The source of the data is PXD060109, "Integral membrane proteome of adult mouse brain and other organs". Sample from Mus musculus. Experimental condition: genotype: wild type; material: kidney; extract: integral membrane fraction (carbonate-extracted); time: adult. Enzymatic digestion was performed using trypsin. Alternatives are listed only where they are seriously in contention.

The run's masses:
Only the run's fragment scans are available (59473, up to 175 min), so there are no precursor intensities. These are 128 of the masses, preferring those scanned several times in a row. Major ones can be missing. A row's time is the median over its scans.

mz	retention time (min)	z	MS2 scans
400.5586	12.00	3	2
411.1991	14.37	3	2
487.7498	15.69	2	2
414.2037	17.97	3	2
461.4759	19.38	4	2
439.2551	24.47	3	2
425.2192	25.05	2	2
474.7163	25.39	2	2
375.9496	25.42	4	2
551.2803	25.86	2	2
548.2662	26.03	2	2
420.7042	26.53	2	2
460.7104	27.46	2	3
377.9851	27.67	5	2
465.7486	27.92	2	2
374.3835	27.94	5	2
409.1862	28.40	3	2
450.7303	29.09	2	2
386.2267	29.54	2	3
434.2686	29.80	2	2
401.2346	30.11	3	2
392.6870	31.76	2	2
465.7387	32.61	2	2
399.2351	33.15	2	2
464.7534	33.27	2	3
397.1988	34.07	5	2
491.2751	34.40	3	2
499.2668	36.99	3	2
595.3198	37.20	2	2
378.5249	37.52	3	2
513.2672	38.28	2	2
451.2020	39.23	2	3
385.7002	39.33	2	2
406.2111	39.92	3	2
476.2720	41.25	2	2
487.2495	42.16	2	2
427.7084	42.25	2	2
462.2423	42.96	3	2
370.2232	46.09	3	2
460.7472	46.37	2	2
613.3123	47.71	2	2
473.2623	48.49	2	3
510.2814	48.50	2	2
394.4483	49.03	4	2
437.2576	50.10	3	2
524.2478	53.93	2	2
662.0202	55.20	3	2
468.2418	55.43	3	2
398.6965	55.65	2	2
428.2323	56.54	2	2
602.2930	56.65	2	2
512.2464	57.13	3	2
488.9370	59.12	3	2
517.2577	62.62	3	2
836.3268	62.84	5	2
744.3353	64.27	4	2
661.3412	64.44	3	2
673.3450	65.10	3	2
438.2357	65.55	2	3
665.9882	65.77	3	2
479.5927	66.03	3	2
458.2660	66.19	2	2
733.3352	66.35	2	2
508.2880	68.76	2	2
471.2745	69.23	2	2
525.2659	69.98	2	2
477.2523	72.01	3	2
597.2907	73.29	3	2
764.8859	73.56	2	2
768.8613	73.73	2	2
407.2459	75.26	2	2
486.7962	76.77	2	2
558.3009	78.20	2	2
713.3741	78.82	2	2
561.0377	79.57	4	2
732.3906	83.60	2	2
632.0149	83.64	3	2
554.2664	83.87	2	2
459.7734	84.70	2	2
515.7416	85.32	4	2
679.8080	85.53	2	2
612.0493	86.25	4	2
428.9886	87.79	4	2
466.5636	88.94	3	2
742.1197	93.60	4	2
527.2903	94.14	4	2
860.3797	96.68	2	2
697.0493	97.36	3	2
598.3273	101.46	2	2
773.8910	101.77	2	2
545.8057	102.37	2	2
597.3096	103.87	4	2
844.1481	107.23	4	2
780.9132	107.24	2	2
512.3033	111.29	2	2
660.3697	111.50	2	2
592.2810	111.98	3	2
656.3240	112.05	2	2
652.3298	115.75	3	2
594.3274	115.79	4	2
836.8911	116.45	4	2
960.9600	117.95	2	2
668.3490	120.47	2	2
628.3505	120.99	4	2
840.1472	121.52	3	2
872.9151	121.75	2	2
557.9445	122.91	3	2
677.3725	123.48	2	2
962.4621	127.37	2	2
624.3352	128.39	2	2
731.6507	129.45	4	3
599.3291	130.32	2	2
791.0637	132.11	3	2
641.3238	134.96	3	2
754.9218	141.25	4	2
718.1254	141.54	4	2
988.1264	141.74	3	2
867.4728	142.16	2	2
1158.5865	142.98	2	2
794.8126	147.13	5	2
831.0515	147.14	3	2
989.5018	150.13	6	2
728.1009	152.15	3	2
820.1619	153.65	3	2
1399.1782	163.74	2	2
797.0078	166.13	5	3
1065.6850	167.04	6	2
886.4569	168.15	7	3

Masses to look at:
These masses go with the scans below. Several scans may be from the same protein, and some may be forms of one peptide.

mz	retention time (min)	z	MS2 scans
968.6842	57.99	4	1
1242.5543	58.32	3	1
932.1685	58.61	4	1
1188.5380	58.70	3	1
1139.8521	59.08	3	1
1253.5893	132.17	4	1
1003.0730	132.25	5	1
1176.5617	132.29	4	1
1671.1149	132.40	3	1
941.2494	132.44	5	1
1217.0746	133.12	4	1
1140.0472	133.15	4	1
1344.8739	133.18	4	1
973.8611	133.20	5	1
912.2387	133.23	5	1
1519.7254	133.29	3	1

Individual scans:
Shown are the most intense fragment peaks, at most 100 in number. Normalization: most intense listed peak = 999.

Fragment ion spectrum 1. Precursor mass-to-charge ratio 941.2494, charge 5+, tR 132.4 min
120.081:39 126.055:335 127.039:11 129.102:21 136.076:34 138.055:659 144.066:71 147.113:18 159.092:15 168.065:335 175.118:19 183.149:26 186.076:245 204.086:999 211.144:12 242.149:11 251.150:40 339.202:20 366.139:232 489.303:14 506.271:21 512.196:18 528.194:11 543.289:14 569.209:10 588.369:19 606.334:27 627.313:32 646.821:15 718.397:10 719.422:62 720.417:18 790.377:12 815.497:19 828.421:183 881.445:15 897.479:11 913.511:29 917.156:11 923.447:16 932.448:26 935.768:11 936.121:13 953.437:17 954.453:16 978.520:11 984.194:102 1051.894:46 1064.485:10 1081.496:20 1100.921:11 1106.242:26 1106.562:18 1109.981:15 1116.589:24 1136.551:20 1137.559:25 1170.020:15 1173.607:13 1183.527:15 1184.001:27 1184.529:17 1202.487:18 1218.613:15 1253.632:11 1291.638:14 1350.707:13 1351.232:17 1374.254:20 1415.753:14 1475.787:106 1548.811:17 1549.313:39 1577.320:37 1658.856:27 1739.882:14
First choice: LHNQLLPNTTTVEKDIDQVVTAGLK, glycosylated (about 1955 Da of glycan, composition uncertain)
Certainty: very likely, 90%
Protein: Glutathione hydrolase 1 proenzyme (Ggt1, Q60928)
Fragment ions: y1-H2O = 129.10, HexNAc fragment oxonium = 138.06, HexNAc fragment oxonium = 144.07, y1 = 147.11, HexNAc-2H2O oxonium = 168.07, int LP-CO = 183.15, HexNAc-H2O oxonium = 186.08, HexNAc oxonium = 204.09, int LP = 211.14, int QL = 242.15, b2 = 251.15, HexHexNAc oxonium = 366.14, y5 = 489.30, Hex2HexNAc oxonium = 528.19, y6 = 588.37, b5 = 606.33, b6 = 719.42, y8 = 815.50, Y1+++ = 984.19, Y2+++ = 1051.89, Y0++ = 1374.25, Y1++ = 1475.79, Y2++ = 1577.32

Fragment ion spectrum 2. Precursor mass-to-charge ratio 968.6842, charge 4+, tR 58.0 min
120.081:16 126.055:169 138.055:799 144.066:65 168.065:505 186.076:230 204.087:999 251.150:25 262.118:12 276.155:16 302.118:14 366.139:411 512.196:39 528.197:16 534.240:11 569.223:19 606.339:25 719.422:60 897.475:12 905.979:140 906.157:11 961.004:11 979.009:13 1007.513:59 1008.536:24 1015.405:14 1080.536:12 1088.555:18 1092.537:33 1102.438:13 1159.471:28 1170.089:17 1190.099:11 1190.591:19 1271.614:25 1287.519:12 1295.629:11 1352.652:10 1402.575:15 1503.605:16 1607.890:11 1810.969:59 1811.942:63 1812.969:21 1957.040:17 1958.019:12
First choice: LHNQLLPNTTTVEK with an N-glycan of about 2264 Da, composition not settled
Certainty: very likely, 90%
Protein: Glutathione hydrolase 1 proenzyme (Ggt1, Q60928)
Fragment ions: HexNAc fragment oxonium = 138.06, HexNAc fragment oxonium = 144.07, HexNAc-2H2O oxonium = 168.07, HexNAc-H2O oxonium = 186.08, HexNAc oxonium = 204.09, b2 = 251.15, y2 = 276.16, HexHexNAc oxonium = 366.14, HexHexNAcFuc oxonium = 512.20, Hex2HexNAc oxonium = 528.20, b5 = 606.34, b6 = 719.42, Y1++ = 905.98, Y1+Fuc++ = 979.01, Y2++ = 1007.51, Y2+Fuc++ = 1080.54, Y3++ = 1088.56, Y0 = 1607.89, Y1 = 1810.97, Y1+Fuc = 1957.04

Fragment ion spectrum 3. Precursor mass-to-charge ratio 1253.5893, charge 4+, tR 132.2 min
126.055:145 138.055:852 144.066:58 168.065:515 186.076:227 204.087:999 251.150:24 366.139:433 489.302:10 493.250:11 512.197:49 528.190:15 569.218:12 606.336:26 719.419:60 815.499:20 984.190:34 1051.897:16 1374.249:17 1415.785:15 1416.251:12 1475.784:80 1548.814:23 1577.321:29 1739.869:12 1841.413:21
First choice: LHNQLLPNTTTVEKDIDQVVTAGLK with an N-glycan of about 2264 Da, composition not settled
Certainty: very likely, 90%
Protein: Glutathione hydrolase 1 proenzyme (Ggt1, Q60928)
Fragment ions: HexNAc fragment oxonium = 138.06, HexNAc fragment oxonium = 144.07, HexNAc-2H2O oxonium = 168.07, HexNAc-H2O oxonium = 186.08, HexNAc oxonium = 204.09, b2 = 251.15, HexHexNAc oxonium = 366.14, y5 = 489.30, b4 = 493.25, HexHexNAcFuc oxonium = 512.20, Hex2HexNAc oxonium = 528.19, b5 = 606.34, b6 = 719.42, y8 = 815.50, Y1+++ = 984.19, Y2+++ = 1051.90, Y0++ = 1374.25, y13 = 1415.79, Y1++ = 1475.78, Y1+Fuc++ = 1548.81, Y2++ = 1577.32

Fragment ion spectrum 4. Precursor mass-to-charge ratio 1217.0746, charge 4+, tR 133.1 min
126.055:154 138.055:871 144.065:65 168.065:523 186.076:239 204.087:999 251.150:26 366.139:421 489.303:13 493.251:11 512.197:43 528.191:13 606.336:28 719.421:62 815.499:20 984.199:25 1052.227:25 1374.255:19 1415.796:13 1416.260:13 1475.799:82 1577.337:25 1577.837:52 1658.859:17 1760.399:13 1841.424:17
First choice: LHNQLLPNTTTVEKDIDQVVTAGLK plus an N-glycan near 2118 Da; its composition is open
Certainty: very likely, 90%
Protein: Glutathione hydrolase 1 proenzyme (Ggt1, Q60928)
Fragment ions: HexNAc fragment oxonium = 138.06, HexNAc fragment oxonium = 144.07, HexNAc-2H2O oxonium = 168.07, HexNAc-H2O oxonium = 186.08, HexNAc oxonium = 204.09, b2 = 251.15, HexHexNAc oxonium = 366.14, y5 = 489.30, b4 = 493.25, HexHexNAcFuc oxonium = 512.20, Hex2HexNAc oxonium = 528.19, b5 = 606.34, b6 = 719.42, y8 = 815.50, Y1+++ = 984.20, Y0++ = 1374.26, Y1++ = 1475.80, Y2++ = 1577.34, Y2++ 13C = 1577.84

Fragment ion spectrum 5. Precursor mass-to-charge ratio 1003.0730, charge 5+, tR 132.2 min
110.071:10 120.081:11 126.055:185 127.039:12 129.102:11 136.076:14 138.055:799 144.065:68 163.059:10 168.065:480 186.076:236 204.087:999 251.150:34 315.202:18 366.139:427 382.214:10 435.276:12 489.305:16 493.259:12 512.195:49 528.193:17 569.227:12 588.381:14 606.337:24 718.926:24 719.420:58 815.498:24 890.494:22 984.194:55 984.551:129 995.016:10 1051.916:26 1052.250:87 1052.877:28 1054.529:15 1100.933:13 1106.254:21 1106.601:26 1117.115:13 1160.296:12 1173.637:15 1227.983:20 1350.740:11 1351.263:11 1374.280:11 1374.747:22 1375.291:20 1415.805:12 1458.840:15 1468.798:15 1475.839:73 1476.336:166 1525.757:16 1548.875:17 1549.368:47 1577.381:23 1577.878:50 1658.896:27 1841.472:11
First choice: none found

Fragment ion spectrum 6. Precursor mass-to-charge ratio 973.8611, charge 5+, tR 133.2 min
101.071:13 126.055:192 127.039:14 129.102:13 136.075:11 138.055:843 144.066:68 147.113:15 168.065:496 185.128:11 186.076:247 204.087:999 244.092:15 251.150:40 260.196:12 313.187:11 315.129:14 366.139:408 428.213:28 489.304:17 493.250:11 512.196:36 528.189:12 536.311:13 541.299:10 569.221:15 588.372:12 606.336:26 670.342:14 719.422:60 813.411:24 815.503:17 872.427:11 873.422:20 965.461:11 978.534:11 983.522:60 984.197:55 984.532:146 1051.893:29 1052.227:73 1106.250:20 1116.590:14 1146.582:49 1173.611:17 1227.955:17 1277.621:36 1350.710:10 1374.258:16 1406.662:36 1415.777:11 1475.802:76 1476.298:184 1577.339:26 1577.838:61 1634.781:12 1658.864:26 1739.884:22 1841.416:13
First choice: LHNQLLPNTTTVEKDIDQVVTAGLK carrying about 2118 Da of N-glycan of unsettled composition
Certainty: very likely, 90%
Protein: Glutathione hydrolase 1 proenzyme (Ggt1, Q60928)
Fragment ions: Q immonium = 101.07, y1-H2O = 129.10, HexNAc fragment oxonium = 138.06, HexNAc fragment oxonium = 144.07, y1 = 147.11, HexNAc-2H2O oxonium = 168.07, HexNAc-H2O oxonium = 186.08, HexNAc oxonium = 204.09, int DQ = 244.09, b2 = 251.15, y2 = 260.20, HexHexNAc oxonium = 366.14, y5 = 489.30, b4 = 493.25, HexHexNAcFuc oxonium = 512.20, Hex2HexNAc oxonium = 528.19, y6 = 588.37, b5 = 606.34, b6 = 719.42, y8 = 815.50, Y1+++ = 984.20, Y1+++ 13C = 984.53, Y2+++ = 1051.89, Y2+++ 13C = 1052.23, Y0++ = 1374.26, y13 = 1415.78, Y1++ = 1475.80, Y1++ 13C = 1476.30, Y2++ = 1577.34, Y2++ 13C = 1577.84

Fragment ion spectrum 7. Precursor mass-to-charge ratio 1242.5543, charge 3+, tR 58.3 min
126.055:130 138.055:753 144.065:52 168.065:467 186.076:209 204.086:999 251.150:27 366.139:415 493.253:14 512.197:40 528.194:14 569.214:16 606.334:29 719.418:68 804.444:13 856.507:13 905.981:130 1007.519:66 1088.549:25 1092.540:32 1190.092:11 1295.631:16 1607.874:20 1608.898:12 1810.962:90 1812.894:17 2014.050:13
First choice: LHNQLLPNTTTVEK carrying about 2118 Da of N-glycan of unsettled composition
Certainty: very likely, 90%
Protein: Glutathione hydrolase 1 proenzyme (Ggt1, Q60928)
Fragment ions: HexNAc fragment oxonium = 138.06, HexNAc fragment oxonium = 144.07, HexNAc-2H2O oxonium = 168.07, HexNAc-H2O oxonium = 186.08, HexNAc oxonium = 204.09, b2 = 251.15, HexHexNAc oxonium = 366.14, b4 = 493.25, HexHexNAcFuc oxonium = 512.20, Hex2HexNAc oxonium = 528.19, b5 = 606.33, b6 = 719.42, Y0++ = 804.44, Y1++ = 905.98, Y2++ = 1007.52, Y3++ = 1088.55, Y0 = 1607.87, Y1 = 1810.96, Y2 = 2014.05

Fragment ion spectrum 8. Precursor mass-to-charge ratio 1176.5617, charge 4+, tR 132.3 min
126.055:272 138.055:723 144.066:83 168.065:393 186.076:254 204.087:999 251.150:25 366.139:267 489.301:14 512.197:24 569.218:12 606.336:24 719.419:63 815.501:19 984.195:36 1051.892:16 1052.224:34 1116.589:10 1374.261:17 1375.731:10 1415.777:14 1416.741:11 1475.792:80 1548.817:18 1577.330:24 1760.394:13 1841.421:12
First choice: LHNQLLPNTTTVEKDIDQVVTAGLK carrying about 1956 Da of N-glycan of unsettled composition
Certainty: very likely, 90%
Protein: Glutathione hydrolase 1 proenzyme (Ggt1, Q60928)
Fragment ions: HexNAc fragment oxonium = 138.06, HexNAc fragment oxonium = 144.07, HexNAc-2H2O oxonium = 168.07, HexNAc-H2O oxonium = 186.08, HexNAc oxonium = 204.09, b2 = 251.15, HexHexNAc oxonium = 366.14, y5 = 489.30, HexHexNAcFuc oxonium = 512.20, b5 = 606.34, b6 = 719.42, y8 = 815.50, Y1+++ = 984.20, Y2+++ = 1051.89, Y2+++ 13C = 1052.22, Y0++ = 1374.26, y13 = 1415.78, Y1++ = 1475.79, Y1+Fuc++ = 1548.82, Y2++ = 1577.33

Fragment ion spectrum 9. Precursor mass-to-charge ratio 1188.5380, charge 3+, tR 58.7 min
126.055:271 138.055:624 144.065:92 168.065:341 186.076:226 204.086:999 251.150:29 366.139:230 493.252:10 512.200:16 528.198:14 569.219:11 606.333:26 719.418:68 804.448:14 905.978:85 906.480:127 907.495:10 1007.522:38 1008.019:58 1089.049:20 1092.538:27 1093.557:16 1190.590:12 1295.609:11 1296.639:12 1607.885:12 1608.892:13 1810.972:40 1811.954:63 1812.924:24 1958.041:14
First choice: LHNQLLPNTTTVEK plus an N-glycan near 1956 Da; its composition is open
Certainty: very likely, 90%
Protein: Glutathione hydrolase 1 proenzyme (Ggt1, Q60928)
Fragment ions: HexNAc fragment oxonium = 138.06, HexNAc fragment oxonium = 144.07, HexNAc-2H2O oxonium = 168.07, HexNAc-H2O oxonium = 186.08, HexNAc oxonium = 204.09, b2 = 251.15, HexHexNAc oxonium = 366.14, b4 = 493.25, HexHexNAcFuc oxonium = 512.20, Hex2HexNAc oxonium = 528.20, b5 = 606.33, b6 = 719.42, Y0++ = 804.45, Y1++ = 905.98, Y1++ 13C = 906.48, Y2++ = 1007.52, Y2++ 13C = 1008.02, Y0 = 1607.89, Y0 13C = 1608.89, Y1 = 1810.97

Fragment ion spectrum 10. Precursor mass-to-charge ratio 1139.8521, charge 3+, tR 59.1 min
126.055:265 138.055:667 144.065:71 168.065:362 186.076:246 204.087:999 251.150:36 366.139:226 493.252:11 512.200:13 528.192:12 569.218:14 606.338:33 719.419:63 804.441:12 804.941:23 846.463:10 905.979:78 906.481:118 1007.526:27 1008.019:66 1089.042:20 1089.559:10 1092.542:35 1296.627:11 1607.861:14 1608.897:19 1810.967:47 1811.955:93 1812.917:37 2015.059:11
First choice: LHNQLLPN[Glycan:HexNAc5Hex4Fuc1]TTTVEK
Certainty: very likely, 90%
Protein: Glutathione hydrolase 1 proenzyme (Ggt1, Q60928)
Fragment ions: HexNAc fragment oxonium = 138.06, HexNAc fragment oxonium = 144.07, HexNAc-2H2O oxonium = 168.07, HexNAc-H2O oxonium = 186.08, HexNAc oxonium = 204.09, b2 = 251.15, HexHexNAc oxonium = 366.14, b4 = 493.25, HexHexNAcFuc oxonium = 512.20, Hex2HexNAc oxonium = 528.19, b5 = 606.34, b6 = 719.42, Y0++ = 804.44, Y1++ = 905.98, Y1++ 13C = 906.48, Y2++ = 1007.53, Y0 = 1607.86, Y1 = 1810.97

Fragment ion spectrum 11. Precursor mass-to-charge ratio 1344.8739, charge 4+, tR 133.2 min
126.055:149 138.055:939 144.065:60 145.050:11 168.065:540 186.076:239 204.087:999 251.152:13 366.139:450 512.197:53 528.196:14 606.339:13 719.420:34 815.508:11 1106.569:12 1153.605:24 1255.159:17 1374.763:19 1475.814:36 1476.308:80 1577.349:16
First choice: unassigned

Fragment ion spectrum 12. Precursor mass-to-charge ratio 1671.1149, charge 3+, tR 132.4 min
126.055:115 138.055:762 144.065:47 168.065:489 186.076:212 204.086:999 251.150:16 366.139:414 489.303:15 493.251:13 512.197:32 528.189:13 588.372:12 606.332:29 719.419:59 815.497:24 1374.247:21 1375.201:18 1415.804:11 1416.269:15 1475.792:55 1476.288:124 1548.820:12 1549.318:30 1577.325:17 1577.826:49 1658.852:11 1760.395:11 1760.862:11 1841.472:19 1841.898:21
First choice: LHNQLLPNTTTVEKDIDQVVTAGLK plus an N-glycan near 2264 Da; its composition is open
Certainty: very likely, 90%
Protein: Glutathione hydrolase 1 proenzyme (Ggt1, Q60928)
Fragment ions: HexNAc fragment oxonium = 138.06, HexNAc fragment oxonium = 144.07, HexNAc-2H2O oxonium = 168.07, HexNAc-H2O oxonium = 186.08, HexNAc oxonium = 204.09, b2 = 251.15, HexHexNAc oxonium = 366.14, y5 = 489.30, b4 = 493.25, HexHexNAcFuc oxonium = 512.20, Hex2HexNAc oxonium = 528.19, y6 = 588.37, b5 = 606.33, b6 = 719.42, y8 = 815.50, Y0++ = 1374.25, Y1++ = 1475.79, Y1++ 13C = 1476.29, Y1+Fuc++ = 1548.82, Y1+Fuc++ 13C = 1549.32, Y2++ = 1577.33, Y2++ 13C = 1577.83

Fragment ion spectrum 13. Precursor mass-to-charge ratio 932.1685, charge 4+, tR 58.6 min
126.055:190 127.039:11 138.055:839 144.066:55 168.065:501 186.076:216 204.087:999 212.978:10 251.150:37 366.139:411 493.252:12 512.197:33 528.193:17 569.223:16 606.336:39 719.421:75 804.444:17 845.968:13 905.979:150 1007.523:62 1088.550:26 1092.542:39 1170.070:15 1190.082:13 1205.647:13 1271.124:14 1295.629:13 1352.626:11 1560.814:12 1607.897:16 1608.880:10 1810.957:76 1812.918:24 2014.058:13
First choice: LHNQLLPNTTTVEK plus an N-glycan near 2118 Da; its composition is open
Certainty: very likely, 90%
Protein: Glutathione hydrolase 1 proenzyme (Ggt1, Q60928)
Fragment ions: HexNAc fragment oxonium = 138.06, HexNAc fragment oxonium = 144.07, HexNAc-2H2O oxonium = 168.07, HexNAc-H2O oxonium = 186.08, HexNAc oxonium = 204.09, b2 = 251.15, HexHexNAc oxonium = 366.14, b4 = 493.25, HexHexNAcFuc oxonium = 512.20, Hex2HexNAc oxonium = 528.19, b5 = 606.34, b6 = 719.42, Y0++ = 804.44, Y1++ = 905.98, Y2++ = 1007.52, Y3++ = 1088.55, Y0 = 1607.90, Y1 = 1810.96, Y2 = 2014.06

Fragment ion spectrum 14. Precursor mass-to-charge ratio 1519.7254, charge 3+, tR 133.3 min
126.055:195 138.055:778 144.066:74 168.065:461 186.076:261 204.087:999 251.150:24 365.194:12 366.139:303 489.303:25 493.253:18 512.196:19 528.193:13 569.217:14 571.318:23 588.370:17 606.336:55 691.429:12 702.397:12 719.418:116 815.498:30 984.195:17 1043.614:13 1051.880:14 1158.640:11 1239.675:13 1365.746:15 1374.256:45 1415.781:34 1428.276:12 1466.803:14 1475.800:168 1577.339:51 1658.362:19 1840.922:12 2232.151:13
First choice: LHNQLLPN[Glycan:HexNAc5Hex4Fuc1]TTTVEKDIDQVVTAGLK
Certainty: very likely, 90%
Protein: Glutathione hydrolase 1 proenzyme (Ggt1, Q60928)
Fragment ions: HexNAc fragment oxonium = 138.06, HexNAc fragment oxonium = 144.07, HexNAc-2H2O oxonium = 168.07, HexNAc-H2O oxonium = 186.08, HexNAc oxonium = 204.09, b2 = 251.15, b3 = 365.19, HexHexNAc oxonium = 366.14, y5 = 489.30, b4 = 493.25, HexHexNAcFuc oxonium = 512.20, Hex2HexNAc oxonium = 528.19, y6 = 588.37, b5 = 606.34, a6 = 691.43, b6-NH3 = 702.40, b6 = 719.42, y8 = 815.50, Y1+++ = 984.20, y10 = 1043.61, Y2+++ = 1051.88, y11 = 1158.64, Y0++ = 1374.26, y13 = 1415.78, Y1++ = 1475.80, Y2++ = 1577.34, Y3++ = 1658.36

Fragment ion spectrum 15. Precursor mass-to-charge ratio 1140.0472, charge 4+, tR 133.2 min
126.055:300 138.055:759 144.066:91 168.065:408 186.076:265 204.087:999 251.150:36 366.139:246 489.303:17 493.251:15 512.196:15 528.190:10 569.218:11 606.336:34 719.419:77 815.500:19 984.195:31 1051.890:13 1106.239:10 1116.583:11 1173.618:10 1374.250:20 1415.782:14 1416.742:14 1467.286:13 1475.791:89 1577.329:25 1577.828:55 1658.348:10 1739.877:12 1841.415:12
First choice: LHNQLLPN[Glycan:HexNAc5Hex4Fuc1]TTTVEKDIDQVVTAGLK
Certainty: very likely, 90%
Protein: Glutathione hydrolase 1 proenzyme (Ggt1, Q60928)
Fragment ions: HexNAc fragment oxonium = 138.06, HexNAc fragment oxonium = 144.07, HexNAc-2H2O oxonium = 168.07, HexNAc-H2O oxonium = 186.08, HexNAc oxonium = 204.09, b2 = 251.15, HexHexNAc oxonium = 366.14, y5 = 489.30, b4 = 493.25, HexHexNAcFuc oxonium = 512.20, Hex2HexNAc oxonium = 528.19, b5 = 606.34, b6 = 719.42, y8 = 815.50, Y1+++ = 984.20, Y2+++ = 1051.89, Y0++ = 1374.25, y13 = 1415.78, Y1++ = 1475.79, Y2++ = 1577.33, Y2++ 13C = 1577.83, Y3++ = 1658.35

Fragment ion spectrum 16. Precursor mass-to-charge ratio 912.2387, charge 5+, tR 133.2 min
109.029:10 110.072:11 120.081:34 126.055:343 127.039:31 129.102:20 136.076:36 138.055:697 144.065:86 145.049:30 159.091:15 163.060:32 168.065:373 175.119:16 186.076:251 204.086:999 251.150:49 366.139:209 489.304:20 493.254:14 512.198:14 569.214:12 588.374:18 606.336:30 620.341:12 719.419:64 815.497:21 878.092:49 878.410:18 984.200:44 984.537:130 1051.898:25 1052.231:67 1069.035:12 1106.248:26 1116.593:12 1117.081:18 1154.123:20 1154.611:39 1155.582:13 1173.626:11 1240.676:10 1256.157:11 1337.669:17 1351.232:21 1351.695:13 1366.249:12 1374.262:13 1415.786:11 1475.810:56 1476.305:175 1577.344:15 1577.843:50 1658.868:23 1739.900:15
First choice: LHNQLLPN[Glycan:HexNAc5Hex4Fuc1]TTTVEKDIDQVVTAGLK
Certainty: very likely, 90%
Protein: Glutathione hydrolase 1 proenzyme (Ggt1, Q60928)
Fragment ions: H immonium = 110.07, y1-H2O = 129.10, HexNAc fragment oxonium = 138.06, HexNAc fragment oxonium = 144.07, HexNAc-2H2O oxonium = 168.07, HexNAc-H2O oxonium = 186.08, HexNAc oxonium = 204.09, b2 = 251.15, HexHexNAc oxonium = 366.14, y5 = 489.30, b4 = 493.25, HexHexNAcFuc oxonium = 512.20, y6 = 588.37, b5 = 606.34, b6 = 719.42, y8 = 815.50, Y1+++ = 984.20, Y1+++ 13C = 984.54, Y2+++ = 1051.90, Y2+++ 13C = 1052.23, y23-NH3++ = 1240.68, Y0++ = 1374.26, y13 = 1415.79, Y1++ = 1475.81, Y1++ 13C = 1476.31, Y2++ = 1577.34, Y2++ 13C = 1577.84

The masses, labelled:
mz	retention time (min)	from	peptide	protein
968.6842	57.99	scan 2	LHNQLLPNTTTVEK with an N-glycan of about 2264 Da, composition not settled	Ggt1
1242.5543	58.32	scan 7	LHNQLLPNTTTVEK, glycosylated (about 2118 Da of glycan, composition uncertain)	Ggt1
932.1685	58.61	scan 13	LHNQLLPNTTTVEK plus an N-glycan near 2118 Da; its composition is open	Ggt1
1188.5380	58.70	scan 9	LHNQLLPNTTTVEK with an N-glycan of about 1956 Da, composition not settled	Ggt1
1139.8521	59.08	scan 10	LHNQLLPN[Glycan:HexNAc5Hex4Fuc1]TTTVEK	Ggt1
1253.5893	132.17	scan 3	LHNQLLPNTTTVEKDIDQVVTAGLK plus an N-glycan near 2264 Da; its composition is open	Ggt1
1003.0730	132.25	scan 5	unassigned	-
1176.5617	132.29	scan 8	LHNQLLPNTTTVEKDIDQVVTAGLK with an N-glycan of about 1956 Da, composition not settled	Ggt1
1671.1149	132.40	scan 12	LHNQLLPNTTTVEKDIDQVVTAGLK, glycosylated (about 2264 Da of glycan, composition uncertain)	Ggt1
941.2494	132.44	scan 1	LHNQLLPNTTTVEKDIDQVVTAGLK, glycosylated (about 1955 Da of glycan, composition uncertain)	Ggt1
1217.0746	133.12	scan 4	LHNQLLPNTTTVEKDIDQVVTAGLK, glycosylated (about 2118 Da of glycan, composition uncertain)	Ggt1
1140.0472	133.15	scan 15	LHNQLLPN[Glycan:HexNAc5Hex4Fuc1]TTTVEKDIDQVVTAGLK	Ggt1
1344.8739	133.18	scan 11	unassigned	-
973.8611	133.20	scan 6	LHNQLLPNTTTVEKDIDQVVTAGLK with an N-glycan of about 2118 Da, composition not settled	Ggt1
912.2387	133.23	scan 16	LHNQLLPN[Glycan:HexNAc5Hex4Fuc1]TTTVEKDIDQVVTAGLK	Ggt1
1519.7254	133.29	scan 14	LHNQLLPN[Glycan:HexNAc5Hex4Fuc1]TTTVEKDIDQVVTAGLK	Ggt1

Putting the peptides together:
- Scans 1, 2, 3, 4, 6, 7, 8, 9, 10, 12, 13, 14, 15 and 16: 2 peptides of Glutathione hydrolase 1 proenzyme (Ggt1, Q60928). These scans cover residues 503-527 of its 568 residues.